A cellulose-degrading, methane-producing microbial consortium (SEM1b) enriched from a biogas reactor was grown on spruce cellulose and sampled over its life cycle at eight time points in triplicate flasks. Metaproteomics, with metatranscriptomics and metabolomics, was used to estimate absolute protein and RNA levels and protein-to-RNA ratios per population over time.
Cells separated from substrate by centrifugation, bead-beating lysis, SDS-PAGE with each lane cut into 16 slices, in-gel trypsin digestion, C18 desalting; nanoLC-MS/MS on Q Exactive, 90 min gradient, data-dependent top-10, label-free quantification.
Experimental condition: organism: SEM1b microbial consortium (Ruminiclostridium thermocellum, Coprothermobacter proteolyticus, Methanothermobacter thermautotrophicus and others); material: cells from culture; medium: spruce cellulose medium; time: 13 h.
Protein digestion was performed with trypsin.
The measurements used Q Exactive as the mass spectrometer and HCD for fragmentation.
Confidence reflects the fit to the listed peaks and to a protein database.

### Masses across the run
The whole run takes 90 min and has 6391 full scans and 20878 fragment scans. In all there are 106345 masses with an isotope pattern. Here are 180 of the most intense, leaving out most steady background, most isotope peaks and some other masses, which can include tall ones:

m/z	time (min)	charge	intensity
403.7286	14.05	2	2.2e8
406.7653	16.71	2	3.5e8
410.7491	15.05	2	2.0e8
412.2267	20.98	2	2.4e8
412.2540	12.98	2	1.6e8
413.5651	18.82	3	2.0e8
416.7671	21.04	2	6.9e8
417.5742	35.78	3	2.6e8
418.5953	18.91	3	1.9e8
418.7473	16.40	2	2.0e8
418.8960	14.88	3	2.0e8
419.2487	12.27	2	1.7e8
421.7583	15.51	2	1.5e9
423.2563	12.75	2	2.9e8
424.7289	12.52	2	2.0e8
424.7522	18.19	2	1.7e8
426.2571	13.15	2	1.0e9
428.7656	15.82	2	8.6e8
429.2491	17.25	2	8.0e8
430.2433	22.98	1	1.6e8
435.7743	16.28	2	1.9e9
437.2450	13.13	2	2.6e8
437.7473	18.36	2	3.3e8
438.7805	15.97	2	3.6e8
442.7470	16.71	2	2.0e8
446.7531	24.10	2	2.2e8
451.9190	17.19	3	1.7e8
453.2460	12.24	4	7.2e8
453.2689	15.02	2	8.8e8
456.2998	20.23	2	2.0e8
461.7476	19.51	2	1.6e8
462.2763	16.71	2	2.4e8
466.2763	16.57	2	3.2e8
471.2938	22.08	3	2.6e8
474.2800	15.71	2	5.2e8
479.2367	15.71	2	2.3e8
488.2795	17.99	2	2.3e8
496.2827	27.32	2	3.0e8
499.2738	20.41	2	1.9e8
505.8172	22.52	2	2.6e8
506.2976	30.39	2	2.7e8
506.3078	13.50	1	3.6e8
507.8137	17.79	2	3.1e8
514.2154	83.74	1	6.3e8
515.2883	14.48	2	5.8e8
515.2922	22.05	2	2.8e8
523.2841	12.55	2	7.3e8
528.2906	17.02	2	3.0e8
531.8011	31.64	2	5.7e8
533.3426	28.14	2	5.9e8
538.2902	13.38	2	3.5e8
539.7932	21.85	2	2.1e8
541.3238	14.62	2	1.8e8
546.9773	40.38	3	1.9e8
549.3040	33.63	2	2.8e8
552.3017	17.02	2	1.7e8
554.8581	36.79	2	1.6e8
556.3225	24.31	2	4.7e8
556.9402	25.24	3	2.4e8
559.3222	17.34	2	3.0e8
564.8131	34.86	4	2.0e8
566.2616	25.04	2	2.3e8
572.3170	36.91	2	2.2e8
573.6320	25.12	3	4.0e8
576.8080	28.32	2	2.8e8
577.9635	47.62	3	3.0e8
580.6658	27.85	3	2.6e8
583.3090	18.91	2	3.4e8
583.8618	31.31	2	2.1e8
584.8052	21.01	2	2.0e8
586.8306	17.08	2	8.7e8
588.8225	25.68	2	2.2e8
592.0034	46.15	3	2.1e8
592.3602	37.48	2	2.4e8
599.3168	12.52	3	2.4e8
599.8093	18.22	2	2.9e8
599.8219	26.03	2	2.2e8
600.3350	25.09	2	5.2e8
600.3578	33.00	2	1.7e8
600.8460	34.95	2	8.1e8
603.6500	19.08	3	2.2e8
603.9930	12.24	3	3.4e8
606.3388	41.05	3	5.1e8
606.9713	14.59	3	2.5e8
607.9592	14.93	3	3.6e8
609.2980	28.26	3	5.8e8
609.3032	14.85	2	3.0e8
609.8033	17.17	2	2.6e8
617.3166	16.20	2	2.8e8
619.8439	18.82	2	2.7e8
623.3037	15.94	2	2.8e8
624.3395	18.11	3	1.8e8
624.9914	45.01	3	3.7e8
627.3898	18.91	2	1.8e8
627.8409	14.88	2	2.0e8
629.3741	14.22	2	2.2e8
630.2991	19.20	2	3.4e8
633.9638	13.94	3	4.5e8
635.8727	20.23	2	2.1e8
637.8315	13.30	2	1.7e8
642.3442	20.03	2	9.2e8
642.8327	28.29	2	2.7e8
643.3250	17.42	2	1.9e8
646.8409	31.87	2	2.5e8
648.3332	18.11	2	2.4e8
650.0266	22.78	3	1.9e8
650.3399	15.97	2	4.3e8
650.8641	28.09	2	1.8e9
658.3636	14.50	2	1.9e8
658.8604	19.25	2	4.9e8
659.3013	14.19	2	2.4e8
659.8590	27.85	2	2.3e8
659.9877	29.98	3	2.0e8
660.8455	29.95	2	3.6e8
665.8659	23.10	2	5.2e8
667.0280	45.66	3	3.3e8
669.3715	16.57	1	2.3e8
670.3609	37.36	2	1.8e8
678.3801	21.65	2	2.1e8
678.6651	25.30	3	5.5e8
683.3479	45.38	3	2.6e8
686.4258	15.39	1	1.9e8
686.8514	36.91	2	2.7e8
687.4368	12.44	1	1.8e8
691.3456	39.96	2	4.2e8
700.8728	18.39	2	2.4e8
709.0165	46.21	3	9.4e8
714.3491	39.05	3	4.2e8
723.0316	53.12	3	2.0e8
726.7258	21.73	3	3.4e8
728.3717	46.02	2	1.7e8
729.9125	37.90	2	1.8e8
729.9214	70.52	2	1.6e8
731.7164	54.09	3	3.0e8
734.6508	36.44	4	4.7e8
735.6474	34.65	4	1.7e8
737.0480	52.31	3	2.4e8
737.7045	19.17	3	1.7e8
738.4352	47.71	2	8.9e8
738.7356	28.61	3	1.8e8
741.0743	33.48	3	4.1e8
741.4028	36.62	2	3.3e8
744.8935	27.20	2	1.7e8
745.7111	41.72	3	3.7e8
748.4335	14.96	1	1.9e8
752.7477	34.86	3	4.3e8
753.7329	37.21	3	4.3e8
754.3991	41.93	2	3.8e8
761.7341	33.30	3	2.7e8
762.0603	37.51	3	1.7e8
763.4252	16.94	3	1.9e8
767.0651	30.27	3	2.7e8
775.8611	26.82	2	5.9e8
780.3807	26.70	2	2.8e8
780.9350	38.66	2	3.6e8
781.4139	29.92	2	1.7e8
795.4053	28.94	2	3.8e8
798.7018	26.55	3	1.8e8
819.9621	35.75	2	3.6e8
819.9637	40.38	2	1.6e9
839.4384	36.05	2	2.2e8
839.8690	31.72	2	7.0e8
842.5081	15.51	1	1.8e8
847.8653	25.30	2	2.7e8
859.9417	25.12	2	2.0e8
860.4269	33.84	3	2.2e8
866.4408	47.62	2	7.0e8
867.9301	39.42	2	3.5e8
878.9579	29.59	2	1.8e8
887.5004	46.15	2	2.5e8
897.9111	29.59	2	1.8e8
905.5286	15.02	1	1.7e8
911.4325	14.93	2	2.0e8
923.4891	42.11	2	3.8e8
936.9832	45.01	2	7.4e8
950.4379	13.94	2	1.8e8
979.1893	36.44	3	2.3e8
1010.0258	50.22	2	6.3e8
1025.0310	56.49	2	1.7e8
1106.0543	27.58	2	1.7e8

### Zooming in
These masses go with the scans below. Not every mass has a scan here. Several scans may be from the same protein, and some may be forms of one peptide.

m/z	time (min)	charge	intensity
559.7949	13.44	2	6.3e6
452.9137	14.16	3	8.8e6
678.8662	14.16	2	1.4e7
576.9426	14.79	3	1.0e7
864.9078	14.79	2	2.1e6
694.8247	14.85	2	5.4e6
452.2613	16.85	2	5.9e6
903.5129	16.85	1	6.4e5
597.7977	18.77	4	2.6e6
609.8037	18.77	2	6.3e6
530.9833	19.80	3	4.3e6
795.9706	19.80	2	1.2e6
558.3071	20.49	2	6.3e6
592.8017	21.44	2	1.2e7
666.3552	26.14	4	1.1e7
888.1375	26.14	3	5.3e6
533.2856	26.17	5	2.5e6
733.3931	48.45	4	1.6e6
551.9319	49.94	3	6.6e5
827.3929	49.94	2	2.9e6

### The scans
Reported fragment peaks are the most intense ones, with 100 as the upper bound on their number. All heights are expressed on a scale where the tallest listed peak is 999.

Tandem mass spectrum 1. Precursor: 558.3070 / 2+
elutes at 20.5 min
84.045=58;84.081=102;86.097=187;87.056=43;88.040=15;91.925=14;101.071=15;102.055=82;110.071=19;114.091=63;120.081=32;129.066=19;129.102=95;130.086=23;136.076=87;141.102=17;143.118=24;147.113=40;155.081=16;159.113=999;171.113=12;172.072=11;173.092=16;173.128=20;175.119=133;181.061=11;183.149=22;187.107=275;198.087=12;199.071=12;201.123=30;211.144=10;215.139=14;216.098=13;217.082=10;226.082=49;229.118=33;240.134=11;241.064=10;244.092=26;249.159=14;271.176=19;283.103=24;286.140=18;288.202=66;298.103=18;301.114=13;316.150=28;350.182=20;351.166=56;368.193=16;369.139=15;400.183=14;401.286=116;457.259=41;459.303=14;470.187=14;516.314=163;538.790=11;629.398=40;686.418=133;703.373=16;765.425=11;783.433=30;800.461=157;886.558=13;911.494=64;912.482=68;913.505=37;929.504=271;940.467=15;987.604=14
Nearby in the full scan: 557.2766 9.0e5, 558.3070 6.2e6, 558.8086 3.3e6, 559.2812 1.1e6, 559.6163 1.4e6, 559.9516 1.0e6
Leading candidate: SVENGIDIIR
Confidence: firm
Ions assigned: 175.119 -> y1, 288.202 -> y2, 401.286 -> y3, 516.314 -> y4, 629.398 -> y5, 686.418 -> y6, 800.461 -> y7, 929.504 -> y8, 187.107 -> b2, 316.150 -> b3, 271.176 -> y2-NH3, 783.433 -> y7-NH3, 911.494 -> y8-H2O, 912.482 -> y8-NH3, 470.187 -> b5-NH3, 159.113 -> a2, 143.118 -> int(GI-CO), 171.113 -> int(GI), 172.072 -> int(NG), 201.123 -> int(VE-CO), 216.098 -> int(EN-CO), 226.082 -> int(EN-H2O), 229.118 -> int(VE), 244.092 -> int(EN), 283.103 -> int(ENG-H2O), 286.140 -> int(GID), 301.114 -> int(ENG), 400.183 -> int(VENG), 84.045 -> imm. E-H2O, 86.097 -> imm. L/I, 87.056 -> imm. N, 88.040 -> imm. D, 102.055 -> imm. E

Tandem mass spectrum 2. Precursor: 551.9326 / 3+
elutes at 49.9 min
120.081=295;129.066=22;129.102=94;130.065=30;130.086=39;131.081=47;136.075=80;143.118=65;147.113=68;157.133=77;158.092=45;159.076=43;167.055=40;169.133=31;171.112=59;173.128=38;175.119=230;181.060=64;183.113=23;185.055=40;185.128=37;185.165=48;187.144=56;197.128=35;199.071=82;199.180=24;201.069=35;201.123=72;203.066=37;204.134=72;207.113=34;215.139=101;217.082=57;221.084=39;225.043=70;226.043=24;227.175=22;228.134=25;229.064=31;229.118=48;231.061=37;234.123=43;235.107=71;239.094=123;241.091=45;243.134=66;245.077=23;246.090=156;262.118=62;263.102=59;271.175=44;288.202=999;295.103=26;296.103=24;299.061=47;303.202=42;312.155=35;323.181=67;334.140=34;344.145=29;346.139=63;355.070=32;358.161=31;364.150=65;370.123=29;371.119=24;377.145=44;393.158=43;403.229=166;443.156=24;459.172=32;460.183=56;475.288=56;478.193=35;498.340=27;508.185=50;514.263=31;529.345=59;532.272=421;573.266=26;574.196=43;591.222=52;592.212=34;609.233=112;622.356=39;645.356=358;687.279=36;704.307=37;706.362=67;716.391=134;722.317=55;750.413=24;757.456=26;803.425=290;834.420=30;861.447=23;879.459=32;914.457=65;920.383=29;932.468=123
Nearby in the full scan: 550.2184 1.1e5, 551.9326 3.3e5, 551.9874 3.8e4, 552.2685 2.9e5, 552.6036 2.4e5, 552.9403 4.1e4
Leading candidate: MNFDTIESAIEDIR
Confidence: firm
Ions assigned: 175.119 -> y1, 288.202 -> y2, 403.229 -> y3, 532.272 -> y4, 645.356 -> y5, 323.181 -> y5^2, 716.391 -> y6, 803.425 -> y7, 932.468 -> y8, 246.090 -> b2, 393.158 -> b3, 508.185 -> b4, 609.233 -> b5, 722.317 -> b6, 158.092 -> y1-NH3, 271.175 -> y2-NH3, 514.263 -> y4-H2O, 914.457 -> y8-H2O, 229.064 -> b2-NH3, 591.222 -> b5-H2O, 592.212 -> b5-NH3, 704.307 -> b6-H2O, 920.383 -> b8-H2O, 131.081 -> int(SA-CO), 157.133 -> int(AI-CO), 159.076 -> int(SA), 185.128 -> int(AI), 187.144 -> int(TI-CO), 197.128 -> int(TI-H2O), 199.071 -> int(DT-H2O), 201.123 -> int(DI-CO), 215.139 -> int(TI), 217.082 -> int(DT), 229.118 -> int(DI), 234.123 -> int(NF-CO), 235.107 -> int(FD-CO), 243.134 -> int(IE), 245.077 -> int(ED), 262.118 -> int(NF), 263.102 -> int(FD), 346.139 -> int(FDT-H2O), 358.161 -> int(IED), 364.150 -> int(FDT), 377.145 -> int(NFD), 478.193 -> int(NFDT), 120.081 -> imm. F
Likely co-fragmented peptide: DDLDFAVEQFTAVGK [z=3] - 147.113 -> y1, 204.134 -> y2, 231.061 -> b2, 303.202 -> y3, 344.145 -> b3, 459.172 -> b4, 475.288 -> y5, 622.356 -> y6, 750.413 -> y7, 879.459 -> y8

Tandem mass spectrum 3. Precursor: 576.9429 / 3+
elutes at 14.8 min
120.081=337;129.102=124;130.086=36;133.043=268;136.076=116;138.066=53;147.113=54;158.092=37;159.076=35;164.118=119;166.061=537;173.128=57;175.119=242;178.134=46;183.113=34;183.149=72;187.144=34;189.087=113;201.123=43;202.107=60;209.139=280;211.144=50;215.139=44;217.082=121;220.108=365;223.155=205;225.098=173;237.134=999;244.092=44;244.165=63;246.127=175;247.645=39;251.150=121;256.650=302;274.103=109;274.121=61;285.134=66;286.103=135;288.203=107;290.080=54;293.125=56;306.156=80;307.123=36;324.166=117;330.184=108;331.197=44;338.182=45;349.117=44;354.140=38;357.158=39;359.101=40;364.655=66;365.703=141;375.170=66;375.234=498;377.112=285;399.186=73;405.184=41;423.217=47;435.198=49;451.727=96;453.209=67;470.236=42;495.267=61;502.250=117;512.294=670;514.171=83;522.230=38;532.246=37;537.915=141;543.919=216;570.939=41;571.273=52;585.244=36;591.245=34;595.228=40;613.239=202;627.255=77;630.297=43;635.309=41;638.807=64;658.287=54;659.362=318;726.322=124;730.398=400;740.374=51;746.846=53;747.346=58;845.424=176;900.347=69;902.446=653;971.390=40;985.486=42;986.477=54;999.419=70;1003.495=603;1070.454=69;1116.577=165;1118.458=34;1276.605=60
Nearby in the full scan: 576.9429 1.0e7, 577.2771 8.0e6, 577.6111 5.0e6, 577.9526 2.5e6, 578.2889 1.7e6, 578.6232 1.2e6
Leading candidate: VHSEC[+57.0215]LTGDAFHSLR
Confidence: firm
Ions assigned: 175.119 -> y1, 288.203 -> y2, 375.234 -> y3, 512.294 -> y4, 256.650 -> y4^2, 659.362 -> y5, 330.184 -> y5^2, 730.398 -> y6, 365.703 -> y6^2, 845.424 -> y7, 423.217 -> y7^2, 902.446 -> y8, 451.727 -> y8^2, 1003.495 -> y9, 502.250 -> y9^2, 1116.577 -> y10, 1276.605 -> y11, 638.807 -> y11^2, 746.846 -> y13^2, 543.919 -> y14^3, 237.134 -> b2, 324.166 -> b3, 453.209 -> b4, 613.239 -> b5, 307.123 -> b5^2, 726.322 -> b6, 999.419 -> b9, 1070.454 -> b10, 158.092 -> y1-NH3, 495.267 -> y4-NH3, 247.645 -> y4-H2O^2, 985.486 -> y9-H2O, 986.477 -> y9-NH3, 630.297 -> y11-NH3^2, 306.156 -> b3-H2O, 435.198 -> b4-H2O, 595.228 -> b5-H2O, 405.184 -> b7-H2O^2, 209.139 -> a2, 585.244 -> a5, 570.939 -> precursor-H2O^3, 159.076 -> int(TG), 173.128 -> int(SL-CO), 183.113 -> int(SL-H2O), 187.144 -> int(LT-CO), 189.087 -> int(SE-CO), 201.123 -> int(SL), 215.139 -> int(LT), 217.082 -> int(SE), 225.098 -> int(HS), 244.092 -> int(GDA), 246.127 -> int(C[+57.0215]L-CO), 274.103 -> int(TGD), 274.121 -> int(C[+57.0215]L), 285.134 -> int(FH), 290.080 -> int(EC[+57.0215]), 338.182 -> int(HSL), 354.140 -> int(HSE), 357.158 -> int(C[+57.0215]LT-H2O), 359.101 -> int(SEC[+57.0215]-H2O), 375.170 -> int(C[+57.0215]LT), 377.112 -> int(SEC[+57.0215]), 514.171 -> int(HSEC[+57.0215]), 120.081 -> imm. F, 133.043 -> imm. C(cam), 571.273 -> precursor-H2O^3 isotope, 747.346 -> y13^2 isotope

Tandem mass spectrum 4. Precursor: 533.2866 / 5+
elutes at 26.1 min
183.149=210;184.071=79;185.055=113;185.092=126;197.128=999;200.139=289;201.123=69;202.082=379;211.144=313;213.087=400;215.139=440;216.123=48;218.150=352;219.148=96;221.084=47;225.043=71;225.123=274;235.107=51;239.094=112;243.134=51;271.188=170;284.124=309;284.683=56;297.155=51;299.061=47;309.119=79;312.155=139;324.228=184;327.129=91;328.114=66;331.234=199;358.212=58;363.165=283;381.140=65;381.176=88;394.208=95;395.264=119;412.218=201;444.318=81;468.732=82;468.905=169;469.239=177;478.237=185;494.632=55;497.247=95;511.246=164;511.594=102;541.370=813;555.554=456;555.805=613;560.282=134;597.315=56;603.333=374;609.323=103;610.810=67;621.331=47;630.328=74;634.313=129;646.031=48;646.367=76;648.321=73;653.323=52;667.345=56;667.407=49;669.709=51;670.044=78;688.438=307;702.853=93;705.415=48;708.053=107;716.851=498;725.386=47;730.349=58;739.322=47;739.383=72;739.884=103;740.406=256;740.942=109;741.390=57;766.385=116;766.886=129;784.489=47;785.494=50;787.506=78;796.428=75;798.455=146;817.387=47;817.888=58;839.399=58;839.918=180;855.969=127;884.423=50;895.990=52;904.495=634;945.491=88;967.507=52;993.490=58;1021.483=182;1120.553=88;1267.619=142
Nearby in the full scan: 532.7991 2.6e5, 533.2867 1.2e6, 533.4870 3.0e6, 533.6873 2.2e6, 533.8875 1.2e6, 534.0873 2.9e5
Leading candidate: ELSNPDAKPDDFVRPGHVFPLIAK
Confidence: firm
Ions assigned: 218.150 -> y2, 331.234 -> y3, 444.318 -> y4, 541.370 -> y5, 271.188 -> y5^2, 688.438 -> y6, 787.506 -> y7, 667.407 -> y12^2, 740.942 -> y13^2, 798.455 -> y14^2, 855.969 -> y15^2, 904.495 -> y16^2, 603.333 -> y16^3, 646.031 -> y17^3, 669.709 -> y18^3, 708.053 -> y19^3, 740.406 -> y20^3, 243.134 -> b2, 200.139 -> y2-H2O, 201.123 -> y2-NH3, 895.990 -> y16-NH3^2, 225.123 -> b2-H2O, 312.155 -> b3-H2O, 215.139 -> a2, 284.124 -> int(PDA), 324.228 -> int(PLI), 327.129 -> int(NPD), 328.114 -> int(PDD), 358.212 -> int(FPL), 395.264 -> int(PLIA), 412.218 -> int(LSNP), 730.349 -> int(PDDFVR), 646.367 -> y17^3 isotope, 670.044 -> y18^3 isotope

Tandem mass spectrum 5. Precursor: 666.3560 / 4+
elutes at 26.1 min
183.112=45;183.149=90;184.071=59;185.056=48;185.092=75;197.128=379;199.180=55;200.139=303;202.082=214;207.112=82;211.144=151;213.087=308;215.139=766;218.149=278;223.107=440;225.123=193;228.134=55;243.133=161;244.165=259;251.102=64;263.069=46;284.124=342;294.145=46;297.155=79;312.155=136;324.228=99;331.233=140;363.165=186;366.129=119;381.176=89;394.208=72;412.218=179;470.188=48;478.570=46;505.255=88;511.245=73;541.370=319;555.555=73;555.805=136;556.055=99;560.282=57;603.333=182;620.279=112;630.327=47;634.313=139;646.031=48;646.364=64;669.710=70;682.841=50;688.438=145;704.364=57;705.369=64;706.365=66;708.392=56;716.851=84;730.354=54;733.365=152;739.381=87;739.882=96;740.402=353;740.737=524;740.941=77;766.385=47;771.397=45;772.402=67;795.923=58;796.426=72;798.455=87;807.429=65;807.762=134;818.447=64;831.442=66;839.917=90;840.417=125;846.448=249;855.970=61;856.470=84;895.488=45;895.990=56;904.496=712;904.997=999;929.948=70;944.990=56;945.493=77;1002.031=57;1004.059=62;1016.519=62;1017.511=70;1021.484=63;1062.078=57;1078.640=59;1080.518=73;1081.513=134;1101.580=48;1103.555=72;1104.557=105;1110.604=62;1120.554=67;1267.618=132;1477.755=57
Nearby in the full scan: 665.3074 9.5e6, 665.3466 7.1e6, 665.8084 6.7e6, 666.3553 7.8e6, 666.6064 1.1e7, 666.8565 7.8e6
Same neutral mass as scan 4, in a different charge state and at about the same time. Shared peaks include that scan's y13^2, y14^2, y15^2, y16^2, y16^3, y17^3, y18^3 and y20^3.
Leading candidate: ELSNPDAKPDDFVRPGHVFPLIAK
Confidence: firm
Ions assigned: 218.149 -> y2, 331.233 -> y3, 541.370 -> y5, 688.438 -> y6, 1078.640 -> y10, 740.941 -> y13^2, 798.455 -> y14^2, 855.970 -> y15^2, 904.496 -> y16^2, 603.333 -> y16^3, 646.031 -> y17^3, 1004.059 -> y18^2, 669.710 -> y18^3, 740.402 -> y20^3, 807.429 -> y22^3, 243.133 -> b2, 200.139 -> y2-H2O, 895.488 -> y16-H2O^2, 895.990 -> y16-NH3^2, 1101.580 -> y20-NH3^2, 225.123 -> b2-H2O, 312.155 -> b3-H2O, 215.139 -> a2, 284.124 -> int(PDA), 324.228 -> int(PLI), 412.218 -> int(LSNP), 730.354 -> int(PDDFVR), 646.364 -> y17^3 isotope, 740.737 -> y20^3 isotope, 807.762 -> y22^3 isotope, 856.470 -> y15^2 isotope, 904.997 -> y16^2 isotope

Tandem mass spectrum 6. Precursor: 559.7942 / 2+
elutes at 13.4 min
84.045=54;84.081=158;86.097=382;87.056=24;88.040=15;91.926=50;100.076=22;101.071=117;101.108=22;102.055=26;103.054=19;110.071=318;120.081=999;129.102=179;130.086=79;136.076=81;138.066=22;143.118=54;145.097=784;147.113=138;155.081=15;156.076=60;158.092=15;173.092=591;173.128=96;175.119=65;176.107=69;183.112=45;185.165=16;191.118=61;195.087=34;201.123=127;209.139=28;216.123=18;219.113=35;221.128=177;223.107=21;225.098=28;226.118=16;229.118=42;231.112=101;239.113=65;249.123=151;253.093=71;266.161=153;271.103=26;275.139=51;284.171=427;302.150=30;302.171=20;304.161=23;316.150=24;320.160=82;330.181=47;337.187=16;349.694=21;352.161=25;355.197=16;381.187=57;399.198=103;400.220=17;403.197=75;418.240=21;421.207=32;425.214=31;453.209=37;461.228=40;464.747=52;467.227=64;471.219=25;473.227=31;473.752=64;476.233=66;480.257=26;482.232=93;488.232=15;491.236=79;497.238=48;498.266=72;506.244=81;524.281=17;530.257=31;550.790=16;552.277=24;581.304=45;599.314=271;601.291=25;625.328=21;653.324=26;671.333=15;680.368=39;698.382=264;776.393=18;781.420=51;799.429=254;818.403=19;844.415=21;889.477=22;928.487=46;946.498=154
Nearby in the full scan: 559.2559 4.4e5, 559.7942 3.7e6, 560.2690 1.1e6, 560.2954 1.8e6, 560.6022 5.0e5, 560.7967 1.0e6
Leading candidate: TAFTVTVDHK
Confidence: firm
Ions assigned: 147.113 -> y1, 284.171 -> y2, 399.198 -> y3, 498.266 -> y4, 599.314 -> y5, 698.382 -> y6, 349.694 -> y6^2, 799.429 -> y7, 400.220 -> y7^2, 946.498 -> y8, 473.752 -> y8^2, 173.092 -> b2, 320.160 -> b3, 421.207 -> b4, 129.102 -> y1-H2O, 130.086 -> y1-NH3, 266.161 -> y2-H2O, 381.187 -> y3-H2O, 480.257 -> y4-H2O, 581.304 -> y5-H2O, 680.368 -> y6-H2O, 781.420 -> y7-H2O, 928.487 -> y8-H2O, 464.747 -> y8-H2O^2, 155.081 -> b2-H2O, 302.150 -> b3-H2O, 403.197 -> b4-H2O, 145.097 -> a2, 550.790 -> precursor-H2O^2, 173.128 -> int(TV-CO), 183.112 -> int(TV-H2O), 191.118 -> int(AF-CO), 201.123 -> int(TV), 219.113 -> int(AF), 221.128 -> int(FT-CO), 225.098 -> int(DH-CO), 231.112 -> int(FT-H2O), 249.123 -> int(FT), 253.093 -> int(DH), 302.171 -> int(TVT), 316.150 -> int(TVD), 352.161 -> int(VDH), 453.209 -> int(TVDH), 84.081 -> imm. K-NH3, 88.040 -> imm. D, 101.108 -> imm. K, 110.071 -> imm. H, 120.081 -> imm. F

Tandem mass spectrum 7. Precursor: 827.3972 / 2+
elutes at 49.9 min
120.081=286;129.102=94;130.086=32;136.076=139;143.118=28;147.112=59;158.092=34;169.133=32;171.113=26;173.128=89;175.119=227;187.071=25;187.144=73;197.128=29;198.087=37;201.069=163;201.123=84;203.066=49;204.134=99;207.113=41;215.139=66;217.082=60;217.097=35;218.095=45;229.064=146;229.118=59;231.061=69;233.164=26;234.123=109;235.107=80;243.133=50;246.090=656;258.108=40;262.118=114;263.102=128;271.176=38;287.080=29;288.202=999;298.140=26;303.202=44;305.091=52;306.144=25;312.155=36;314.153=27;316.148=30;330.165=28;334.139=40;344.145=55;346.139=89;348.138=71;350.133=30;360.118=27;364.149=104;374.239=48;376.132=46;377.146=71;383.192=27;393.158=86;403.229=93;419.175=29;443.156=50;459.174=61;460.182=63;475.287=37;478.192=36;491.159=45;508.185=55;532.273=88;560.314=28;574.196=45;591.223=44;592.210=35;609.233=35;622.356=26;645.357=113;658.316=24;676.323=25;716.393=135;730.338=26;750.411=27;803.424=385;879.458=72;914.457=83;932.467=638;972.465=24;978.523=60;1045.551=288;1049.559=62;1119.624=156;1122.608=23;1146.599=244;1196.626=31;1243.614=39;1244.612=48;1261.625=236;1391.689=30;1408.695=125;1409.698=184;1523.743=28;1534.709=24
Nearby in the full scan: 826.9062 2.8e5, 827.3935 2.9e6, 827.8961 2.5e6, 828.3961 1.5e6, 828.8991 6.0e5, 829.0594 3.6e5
Same neutral mass as scan 2, in a different charge state and at about the same time. Recurring here: that scan's y1, y2, y3, y4, y5, y6, y7 and y8.
Leading candidate: MNFDTIESAIEDIR
Confidence: firm
Ions assigned: 175.119 -> y1, 288.202 -> y2, 403.229 -> y3, 532.273 -> y4, 645.357 -> y5, 716.393 -> y6, 803.424 -> y7, 932.467 -> y8, 1045.551 -> y9, 1146.599 -> y10, 1261.625 -> y11, 1408.695 -> y12, 246.090 -> b2, 393.158 -> b3, 508.185 -> b4, 609.233 -> b5, 158.092 -> y1-NH3, 271.176 -> y2-NH3, 914.457 -> y8-H2O, 1243.614 -> y11-H2O, 229.064 -> b2-NH3, 376.132 -> b3-NH3, 491.159 -> b4-NH3, 591.223 -> b5-H2O, 592.210 -> b5-NH3, 218.095 -> a2, 187.144 -> int(TI-CO), 197.128 -> int(TI-H2O), 201.123 -> int(DI-CO), 215.139 -> int(TI), 217.082 -> int(DT), 229.118 -> int(DI), 234.123 -> int(NF-CO), 235.107 -> int(FD-CO), 243.133 -> int(IE), 262.118 -> int(NF), 263.102 -> int(FD), 312.155 -> int(DTI-H2O), 330.165 -> int(DTI), 346.139 -> int(FDT-H2O), 364.149 -> int(FDT), 377.146 -> int(NFD), 478.192 -> int(NFDT), 120.081 -> imm. F, 1244.612 -> y11-H2O isotope, 1409.698 -> y12 isotope
Likely co-fragmented peptide: DDLDFAVEQFTAVGK [z=2] - 147.112 -> y1, 204.134 -> y2, 231.061 -> b2, 303.202 -> y3, 344.145 -> b3, 374.239 -> y4, 459.174 -> b4, 475.287 -> y5, 622.356 -> y6, 750.411 -> y7, 879.458 -> y8, 978.523 -> y9, 1049.559 -> y10, 1196.626 -> y11

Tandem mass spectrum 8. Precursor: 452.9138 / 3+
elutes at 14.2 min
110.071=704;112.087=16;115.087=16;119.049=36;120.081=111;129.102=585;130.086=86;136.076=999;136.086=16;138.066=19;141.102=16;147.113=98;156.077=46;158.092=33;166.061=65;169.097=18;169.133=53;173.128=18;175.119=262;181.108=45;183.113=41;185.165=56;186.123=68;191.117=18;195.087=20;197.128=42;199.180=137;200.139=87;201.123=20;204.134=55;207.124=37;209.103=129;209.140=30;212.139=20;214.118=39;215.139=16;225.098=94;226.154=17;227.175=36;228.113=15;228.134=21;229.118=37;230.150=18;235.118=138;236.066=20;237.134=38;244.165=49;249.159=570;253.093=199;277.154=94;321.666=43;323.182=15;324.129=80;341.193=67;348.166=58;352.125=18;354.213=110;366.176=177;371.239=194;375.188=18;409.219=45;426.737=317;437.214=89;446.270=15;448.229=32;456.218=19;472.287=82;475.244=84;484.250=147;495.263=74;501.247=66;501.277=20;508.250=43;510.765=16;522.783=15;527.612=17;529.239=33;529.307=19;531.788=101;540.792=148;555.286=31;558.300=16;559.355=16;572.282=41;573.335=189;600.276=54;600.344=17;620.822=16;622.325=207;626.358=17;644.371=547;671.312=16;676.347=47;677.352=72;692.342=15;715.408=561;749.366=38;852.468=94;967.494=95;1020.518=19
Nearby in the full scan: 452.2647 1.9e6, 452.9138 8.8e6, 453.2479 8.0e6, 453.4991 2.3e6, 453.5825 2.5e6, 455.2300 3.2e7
Leading candidate: YLIGEHVGVDVR
Confidence: speculative
Ions assigned: 175.119 -> y1, 644.371 -> y6, 967.494 -> y9, 484.250 -> y9^2, 540.792 -> y10^2, 277.154 -> b2, 158.092 -> y1-NH3, 626.358 -> y6-H2O, 475.244 -> y9-H2O^2, 531.788 -> y10-H2O^2, 249.159 -> a2, 324.129 -> int(GEH), 348.166 -> int(EHV-H2O), 366.176 -> int(EHV), 437.214 -> int(IGEH), 110.071 -> imm. H, 112.087 -> imm. R-NH3, 136.076 -> imm. Y
Likely co-fragmented peptide: TKPHVNIGTIGHVDHGK [z=4] - 147.113 -> y1, 204.134 -> y2, 230.150 -> b2, 341.193 -> y3, 456.218 -> y4, 555.286 -> y5, 692.342 -> y6, 749.366 -> y7, 1020.518 -> y10

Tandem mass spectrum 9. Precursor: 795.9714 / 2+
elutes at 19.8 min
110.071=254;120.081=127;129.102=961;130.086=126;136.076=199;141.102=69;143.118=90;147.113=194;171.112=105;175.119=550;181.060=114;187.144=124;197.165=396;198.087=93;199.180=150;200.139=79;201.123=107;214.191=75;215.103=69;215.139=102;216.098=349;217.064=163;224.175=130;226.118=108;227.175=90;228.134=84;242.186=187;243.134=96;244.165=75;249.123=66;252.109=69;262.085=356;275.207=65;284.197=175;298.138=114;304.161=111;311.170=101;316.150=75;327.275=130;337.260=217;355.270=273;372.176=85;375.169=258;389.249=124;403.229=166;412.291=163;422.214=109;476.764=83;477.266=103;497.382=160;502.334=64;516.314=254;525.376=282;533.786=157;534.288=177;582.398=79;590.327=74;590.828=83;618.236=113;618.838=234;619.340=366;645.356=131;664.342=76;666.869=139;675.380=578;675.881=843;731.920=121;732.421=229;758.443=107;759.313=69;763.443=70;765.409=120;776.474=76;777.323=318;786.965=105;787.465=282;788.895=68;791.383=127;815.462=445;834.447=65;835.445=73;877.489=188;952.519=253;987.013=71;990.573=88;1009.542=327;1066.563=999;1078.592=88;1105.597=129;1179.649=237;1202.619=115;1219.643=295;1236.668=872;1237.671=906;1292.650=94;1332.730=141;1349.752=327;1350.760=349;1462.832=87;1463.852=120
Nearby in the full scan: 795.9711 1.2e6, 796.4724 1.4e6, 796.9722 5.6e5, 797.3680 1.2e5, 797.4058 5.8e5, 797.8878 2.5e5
Leading candidate: KLIGLGGHGLEIVER
Confidence: firm
Ions assigned: 175.119 -> y1, 304.161 -> y2, 403.229 -> y3, 516.314 -> y4, 645.356 -> y5, 758.443 -> y6, 815.462 -> y7, 952.519 -> y8, 476.764 -> y8^2, 1009.542 -> y9, 1066.563 -> y10, 533.786 -> y10^2, 1179.649 -> y11, 590.327 -> y11^2, 1236.668 -> y12, 618.838 -> y12^2, 1349.752 -> y13, 675.380 -> y13^2, 1462.832 -> y14, 731.920 -> y14^2, 242.186 -> b2, 355.270 -> b3, 412.291 -> b4, 525.376 -> b5, 582.398 -> b6, 776.474 -> b8, 1219.643 -> y12-NH3, 1332.730 -> y13-NH3, 666.869 -> y13-NH3^2, 224.175 -> b2-H2O, 337.260 -> b3-H2O, 214.191 -> a2, 327.275 -> a3, 497.382 -> a5, 786.965 -> precursor-H2O^2, 143.118 -> int(IG-CO), 171.112 -> int(IG), 199.180 -> int(LI-CO), 215.139 -> int(LE-CO), 227.175 -> int(LI), 228.134 -> int(GLG), 243.134 -> int(LE), 252.109 -> int(GGH), 284.197 -> int(LIG), 110.071 -> imm. H, 534.288 -> y10^2 isotope, 590.828 -> y11^2 isotope, 675.881 -> y13^2 isotope, 1237.671 -> y12 isotope, 1350.760 -> y13 isotope

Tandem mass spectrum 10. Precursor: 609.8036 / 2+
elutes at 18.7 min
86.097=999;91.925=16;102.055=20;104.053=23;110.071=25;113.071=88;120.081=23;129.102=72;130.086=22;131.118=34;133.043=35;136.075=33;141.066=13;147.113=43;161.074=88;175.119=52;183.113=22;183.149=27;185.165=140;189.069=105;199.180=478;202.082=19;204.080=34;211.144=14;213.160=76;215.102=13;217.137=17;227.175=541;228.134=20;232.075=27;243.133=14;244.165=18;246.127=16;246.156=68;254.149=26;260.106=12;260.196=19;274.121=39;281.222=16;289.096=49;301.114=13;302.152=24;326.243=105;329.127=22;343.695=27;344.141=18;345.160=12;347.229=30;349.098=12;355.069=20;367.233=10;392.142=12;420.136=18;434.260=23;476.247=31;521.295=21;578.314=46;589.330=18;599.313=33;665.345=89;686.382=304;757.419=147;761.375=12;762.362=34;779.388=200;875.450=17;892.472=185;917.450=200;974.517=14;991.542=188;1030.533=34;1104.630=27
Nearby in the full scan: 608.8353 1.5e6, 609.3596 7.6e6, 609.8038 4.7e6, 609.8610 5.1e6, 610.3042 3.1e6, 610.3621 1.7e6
Leading candidate: GMIC[+57.0215]APITEAR
Confidence: firm
Ions assigned: 175.119 -> y1, 246.156 -> y2, 476.247 -> y4, 589.330 -> y5, 686.382 -> y6, 343.695 -> y6^2, 757.419 -> y7, 917.450 -> y8, 1030.533 -> y9, 189.069 -> b2, 302.152 -> b3, 161.074 -> a2, 329.127 -> int(C[+57.0215]AP), 345.160 -> int(IC[+57.0215]A), 86.097 -> imm. L/I, 102.055 -> imm. E, 104.053 -> imm. M, 133.043 -> imm. C(cam)
Likely co-fragmented peptide: ILVINSGSSSLK [z=2] - 147.113 -> y1, 227.175 -> b2, 260.196 -> y2, 326.243 -> b3, 347.229 -> y3, 434.260 -> y4, 521.295 -> y5, 578.314 -> y6, 665.345 -> y7, 779.388 -> y8, 892.472 -> y9, 991.542 -> y10, 1104.630 -> y11

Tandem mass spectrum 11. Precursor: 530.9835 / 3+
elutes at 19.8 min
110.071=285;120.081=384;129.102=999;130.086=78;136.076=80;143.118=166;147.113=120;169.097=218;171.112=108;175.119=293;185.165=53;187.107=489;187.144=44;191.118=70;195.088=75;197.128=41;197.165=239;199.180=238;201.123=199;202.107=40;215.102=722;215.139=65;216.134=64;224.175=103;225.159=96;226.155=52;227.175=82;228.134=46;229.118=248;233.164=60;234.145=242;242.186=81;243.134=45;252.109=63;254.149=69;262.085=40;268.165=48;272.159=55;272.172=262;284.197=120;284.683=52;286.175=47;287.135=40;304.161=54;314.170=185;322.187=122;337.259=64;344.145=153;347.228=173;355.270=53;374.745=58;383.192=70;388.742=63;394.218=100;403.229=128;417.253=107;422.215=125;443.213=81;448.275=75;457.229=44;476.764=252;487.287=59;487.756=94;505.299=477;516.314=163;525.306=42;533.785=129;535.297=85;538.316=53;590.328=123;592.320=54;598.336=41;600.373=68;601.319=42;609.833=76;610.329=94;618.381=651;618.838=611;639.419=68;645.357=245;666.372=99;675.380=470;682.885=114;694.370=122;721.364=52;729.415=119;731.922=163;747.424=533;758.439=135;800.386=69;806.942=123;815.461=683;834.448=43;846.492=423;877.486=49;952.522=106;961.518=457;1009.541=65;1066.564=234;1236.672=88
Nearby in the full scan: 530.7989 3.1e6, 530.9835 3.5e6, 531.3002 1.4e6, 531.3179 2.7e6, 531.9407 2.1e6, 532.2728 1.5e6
The same neutral mass as scan 9, in a different charge state and at about the same time. Recurring here: that scan's y9, y10, y10^2, y11^2, y12, y12^2, y13^2 and y14^2.
Leading candidate: KLIGLGGHGLEIVER
Confidence: firm
Ions assigned: 175.119 -> y1, 304.161 -> y2, 403.229 -> y3, 516.314 -> y4, 645.357 -> y5, 758.439 -> y6, 815.461 -> y7, 952.522 -> y8, 476.764 -> y8^2, 1009.541 -> y9, 1066.564 -> y10, 533.785 -> y10^2, 590.328 -> y11^2, 1236.672 -> y12, 618.838 -> y12^2, 675.380 -> y13^2, 731.922 -> y14^2, 242.186 -> b2, 355.270 -> b3, 639.419 -> b7, 388.742 -> b8^2, 417.253 -> b9^2, 538.316 -> b11^2, 287.135 -> y2-NH3, 609.833 -> y12-H2O^2, 610.329 -> y12-NH3^2, 666.372 -> y13-H2O^2, 224.175 -> b2-H2O, 225.159 -> b2-NH3, 337.259 -> b3-H2O, 525.306 -> precursor-NH3^3, 228.134 -> int(GLG), 252.109 -> int(GGH), 284.197 -> int(LIG), 110.071 -> imm. H
Likely co-fragmented peptide: VDVEIGTLSK [z=2] - 147.113 -> y1, 215.102 -> b2, 234.145 -> y2, 314.170 -> b3, 347.228 -> y3, 443.213 -> b4, 448.275 -> y4, 505.299 -> y5, 618.381 -> y6, 747.424 -> y7, 846.492 -> y8, 961.518 -> y9

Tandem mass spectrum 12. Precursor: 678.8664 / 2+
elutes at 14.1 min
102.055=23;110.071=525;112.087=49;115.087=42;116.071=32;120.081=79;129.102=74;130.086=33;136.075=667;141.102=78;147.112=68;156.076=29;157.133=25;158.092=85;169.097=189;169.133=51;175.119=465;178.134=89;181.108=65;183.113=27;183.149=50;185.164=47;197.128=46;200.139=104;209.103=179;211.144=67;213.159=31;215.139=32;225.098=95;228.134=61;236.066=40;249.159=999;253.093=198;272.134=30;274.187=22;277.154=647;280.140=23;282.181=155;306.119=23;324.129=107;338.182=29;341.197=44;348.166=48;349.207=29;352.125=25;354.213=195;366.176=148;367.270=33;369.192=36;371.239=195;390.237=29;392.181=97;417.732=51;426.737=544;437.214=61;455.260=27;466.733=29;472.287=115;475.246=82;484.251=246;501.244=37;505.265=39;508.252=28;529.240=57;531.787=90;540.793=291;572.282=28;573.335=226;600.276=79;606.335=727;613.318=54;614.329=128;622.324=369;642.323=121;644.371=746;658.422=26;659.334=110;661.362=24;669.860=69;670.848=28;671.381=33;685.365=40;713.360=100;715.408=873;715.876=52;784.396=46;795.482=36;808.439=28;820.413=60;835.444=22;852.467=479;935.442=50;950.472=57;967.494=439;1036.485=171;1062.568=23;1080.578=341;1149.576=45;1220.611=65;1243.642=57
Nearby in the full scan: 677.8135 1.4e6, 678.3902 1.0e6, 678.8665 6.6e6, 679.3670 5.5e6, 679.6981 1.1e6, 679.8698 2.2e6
Leading candidate: YLIGEHVGVDVR
Confidence: speculative
Ions assigned: 175.119 -> y1, 274.187 -> y2, 644.371 -> y6, 967.494 -> y9, 484.251 -> y9^2, 1080.578 -> y10, 540.793 -> y10^2, 277.154 -> b2, 390.237 -> b3, 713.360 -> b6, 158.092 -> y1-NH3, 950.472 -> y9-NH3, 475.246 -> y9-H2O^2, 1062.568 -> y10-H2O, 531.787 -> y10-H2O^2, 249.159 -> a2, 685.365 -> a6, 669.860 -> precursor-H2O^2, 306.119 -> int(GEH-H2O), 324.129 -> int(GEH), 348.166 -> int(EHV-H2O), 366.176 -> int(EHV), 437.214 -> int(IGEH), 102.055 -> imm. E, 110.071 -> imm. H, 112.087 -> imm. R-NH3, 136.075 -> imm. Y

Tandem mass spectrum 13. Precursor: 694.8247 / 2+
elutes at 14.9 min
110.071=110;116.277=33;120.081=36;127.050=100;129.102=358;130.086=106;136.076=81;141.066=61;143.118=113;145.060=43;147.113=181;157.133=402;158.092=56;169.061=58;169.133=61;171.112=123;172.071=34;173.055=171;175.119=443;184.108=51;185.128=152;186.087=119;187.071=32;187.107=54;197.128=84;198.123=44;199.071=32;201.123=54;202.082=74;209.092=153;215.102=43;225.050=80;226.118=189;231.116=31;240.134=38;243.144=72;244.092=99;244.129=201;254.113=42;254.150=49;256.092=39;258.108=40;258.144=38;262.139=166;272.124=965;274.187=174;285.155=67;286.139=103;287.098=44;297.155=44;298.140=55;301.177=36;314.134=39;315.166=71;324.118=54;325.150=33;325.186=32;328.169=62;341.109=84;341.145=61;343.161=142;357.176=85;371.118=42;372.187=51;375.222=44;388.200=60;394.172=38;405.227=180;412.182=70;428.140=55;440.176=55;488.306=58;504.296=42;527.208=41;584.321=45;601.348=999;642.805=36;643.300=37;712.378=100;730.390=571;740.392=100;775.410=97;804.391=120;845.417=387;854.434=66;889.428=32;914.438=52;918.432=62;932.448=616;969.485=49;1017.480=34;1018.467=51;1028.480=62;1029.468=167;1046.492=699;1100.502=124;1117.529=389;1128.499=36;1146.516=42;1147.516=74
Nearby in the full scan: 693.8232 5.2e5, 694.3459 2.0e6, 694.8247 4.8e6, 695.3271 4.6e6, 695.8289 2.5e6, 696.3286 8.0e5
Leading candidate: GDVANSDEPVMVR
Confidence: firm
Ions assigned: 175.119 -> y1, 274.187 -> y2, 405.227 -> y3, 504.296 -> y4, 601.348 -> y5, 730.390 -> y6, 845.417 -> y7, 932.448 -> y8, 1046.492 -> y9, 1117.529 -> y10, 173.055 -> b2, 272.124 -> b3, 343.161 -> b4, 158.092 -> y1-NH3, 388.200 -> y3-NH3, 584.321 -> y5-NH3, 712.378 -> y6-H2O, 914.438 -> y8-H2O, 1028.480 -> y9-H2O, 1029.468 -> y9-NH3, 1100.502 -> y10-NH3, 254.113 -> b3-H2O, 325.150 -> b4-H2O, 440.176 -> b5-NH3, 527.208 -> b6-NH3, 145.060 -> a2, 244.129 -> a3, 315.166 -> a4, 143.118 -> int(VA-CO), 169.133 -> int(PV-CO), 171.112 -> int(VA), 186.087 -> int(AN), 187.107 -> int(DV-CO), 197.128 -> int(PV), 202.082 -> int(NS), 215.102 -> int(DV), 231.116 -> int(VM), 285.155 -> int(VAN), 286.139 -> int(DVA), 328.169 -> int(PVM), 372.187 -> int(VANS)

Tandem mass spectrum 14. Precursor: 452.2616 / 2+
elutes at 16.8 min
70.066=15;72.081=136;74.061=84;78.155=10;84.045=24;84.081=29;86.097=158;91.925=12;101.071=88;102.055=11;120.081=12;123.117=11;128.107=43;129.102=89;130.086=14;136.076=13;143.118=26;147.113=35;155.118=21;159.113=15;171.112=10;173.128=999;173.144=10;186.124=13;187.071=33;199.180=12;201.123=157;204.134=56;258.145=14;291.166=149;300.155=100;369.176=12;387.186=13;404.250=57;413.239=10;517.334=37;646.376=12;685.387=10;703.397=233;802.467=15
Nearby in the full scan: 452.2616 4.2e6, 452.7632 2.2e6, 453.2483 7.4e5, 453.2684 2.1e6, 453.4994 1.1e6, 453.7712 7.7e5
Leading candidate: TVGELLSGK
Confidence: good
Ions assigned: 147.113 -> y1, 204.134 -> y2, 291.166 -> y3, 404.250 -> y4, 517.334 -> y5, 646.376 -> y6, 703.397 -> y7, 802.467 -> y8, 201.123 -> b2, 258.145 -> b3, 387.186 -> b4, 129.102 -> y1-H2O, 130.086 -> y1-NH3, 186.124 -> y2-H2O, 685.387 -> y7-H2O, 369.176 -> b4-H2O, 74.061 -> a1, 173.128 -> a2, 187.071 -> int(GE), 300.155 -> int(GEL), 413.239 -> int(GELL), 72.081 -> imm. V, 84.045 -> imm. E-H2O, 84.081 -> imm. K-NH3, 86.097 -> imm. L/I, 102.055 -> imm. E

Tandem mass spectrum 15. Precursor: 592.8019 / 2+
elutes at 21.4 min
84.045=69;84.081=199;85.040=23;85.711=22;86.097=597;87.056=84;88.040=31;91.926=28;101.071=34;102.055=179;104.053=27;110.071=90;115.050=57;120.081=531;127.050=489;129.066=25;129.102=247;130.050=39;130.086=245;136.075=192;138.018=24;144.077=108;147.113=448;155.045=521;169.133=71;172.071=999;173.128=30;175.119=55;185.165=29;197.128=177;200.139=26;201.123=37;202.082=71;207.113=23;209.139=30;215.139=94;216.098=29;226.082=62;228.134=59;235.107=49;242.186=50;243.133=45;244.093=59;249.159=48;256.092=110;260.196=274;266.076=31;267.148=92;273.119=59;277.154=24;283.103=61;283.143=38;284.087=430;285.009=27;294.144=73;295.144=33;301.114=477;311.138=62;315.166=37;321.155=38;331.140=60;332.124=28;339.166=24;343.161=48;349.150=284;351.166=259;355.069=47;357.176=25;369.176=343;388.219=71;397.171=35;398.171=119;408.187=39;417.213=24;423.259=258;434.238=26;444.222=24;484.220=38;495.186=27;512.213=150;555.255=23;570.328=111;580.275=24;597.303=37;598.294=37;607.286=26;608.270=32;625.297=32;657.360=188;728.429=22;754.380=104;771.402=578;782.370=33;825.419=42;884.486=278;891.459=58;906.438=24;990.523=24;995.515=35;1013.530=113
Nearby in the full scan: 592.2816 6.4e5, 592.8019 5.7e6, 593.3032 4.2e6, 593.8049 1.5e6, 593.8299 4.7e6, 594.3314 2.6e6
Leading candidate: GNEINSFYLK
Confidence: firm
Ions assigned: 147.113 -> y1, 260.196 -> y2, 423.259 -> y3, 570.328 -> y4, 657.360 -> y5, 771.402 -> y6, 884.486 -> y7, 1013.530 -> y8, 172.071 -> b2, 301.114 -> b3, 129.102 -> y1-H2O, 130.086 -> y1-NH3, 242.186 -> y2-H2O, 754.380 -> y6-NH3, 434.238 -> y7-NH3^2, 995.515 -> y8-H2O, 155.045 -> b2-NH3, 283.103 -> b3-H2O, 284.087 -> b3-NH3, 397.171 -> b4-NH3, 144.077 -> a2, 273.119 -> a3, 200.139 -> int(IN-CO), 202.082 -> int(NS), 207.113 -> int(SF-CO), 215.139 -> int(EI-CO), 216.098 -> int(NE-CO), 226.082 -> int(NE-H2O), 228.134 -> int(IN), 235.107 -> int(SF), 243.133 -> int(EI), 244.093 -> int(NE), 249.159 -> int(YL-CO), 277.154 -> int(YL), 283.143 -> int(FY-CO), 311.138 -> int(FY), 315.166 -> int(INS), 331.140 -> int(NSF-H2O), 339.166 -> int(NEI-H2O), 349.150 -> int(NSF), 357.176 -> int(NEI), 398.171 -> int(SFY), 512.213 -> int(NSFY), 84.045 -> imm. E-H2O, 84.081 -> imm. K-NH3, 86.097 -> imm. L/I, 87.056 -> imm. N, 102.055 -> imm. E, 120.081 -> imm. F, 136.075 -> imm. Y

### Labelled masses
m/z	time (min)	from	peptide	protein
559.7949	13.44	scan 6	TAFTVTVDHK	ribBA
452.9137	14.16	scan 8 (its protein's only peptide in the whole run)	YLIGEHVGVDVR (only a guess)	ldh, if the peptide is right (rests on one peptide)
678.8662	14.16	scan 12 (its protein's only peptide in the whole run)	YLIGEHVGVDVR (only a guess)	ldh, if the peptide is right (rests on one peptide)
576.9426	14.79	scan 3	VHSEC[+57.0215]LTGDAFHSLR	ribBA
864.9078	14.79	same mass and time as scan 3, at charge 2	VHSEC[+57.0215]LTGDAFHSLR	ribBA
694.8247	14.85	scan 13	GDVANSDEPVMVR	ribBA
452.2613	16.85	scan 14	TVGELLSGK	-
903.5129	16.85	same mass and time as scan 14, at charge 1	TVGELLSGK	-
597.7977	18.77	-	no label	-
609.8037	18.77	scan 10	GMIC[+57.0215]APITEAR	ribBA
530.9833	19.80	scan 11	KLIGLGGHGLEIVER	ribBA
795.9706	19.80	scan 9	KLIGLGGHGLEIVER	ribBA
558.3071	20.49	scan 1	SVENGIDIIR	Pyruvate carboxylase (F4LUC9)
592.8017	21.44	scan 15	GNEINSFYLK	ribBA
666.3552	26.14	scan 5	ELSNPDAKPDDFVRPGHVFPLIAK	ribBA
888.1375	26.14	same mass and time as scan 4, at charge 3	ELSNPDAKPDDFVRPGHVFPLIAK	ribBA
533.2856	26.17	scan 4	ELSNPDAKPDDFVRPGHVFPLIAK	ribBA
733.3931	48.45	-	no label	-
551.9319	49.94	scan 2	MNFDTIESAIEDIR	ribBA
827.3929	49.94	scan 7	MNFDTIESAIEDIR	ribBA

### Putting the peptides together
- Scans 2, 3, 4, 5, 6, 7, 9, 10, 11, 13 and 15: 8 peptides of Riboflavin biosynthesis protein RibBA (ribBA, A3DBL8, Acetivibrio thermocellus). These scans cover residues 1-14, 54-64, 83-92, 109-132, 240-267, 357-371 and 378-387 of its 413 residues.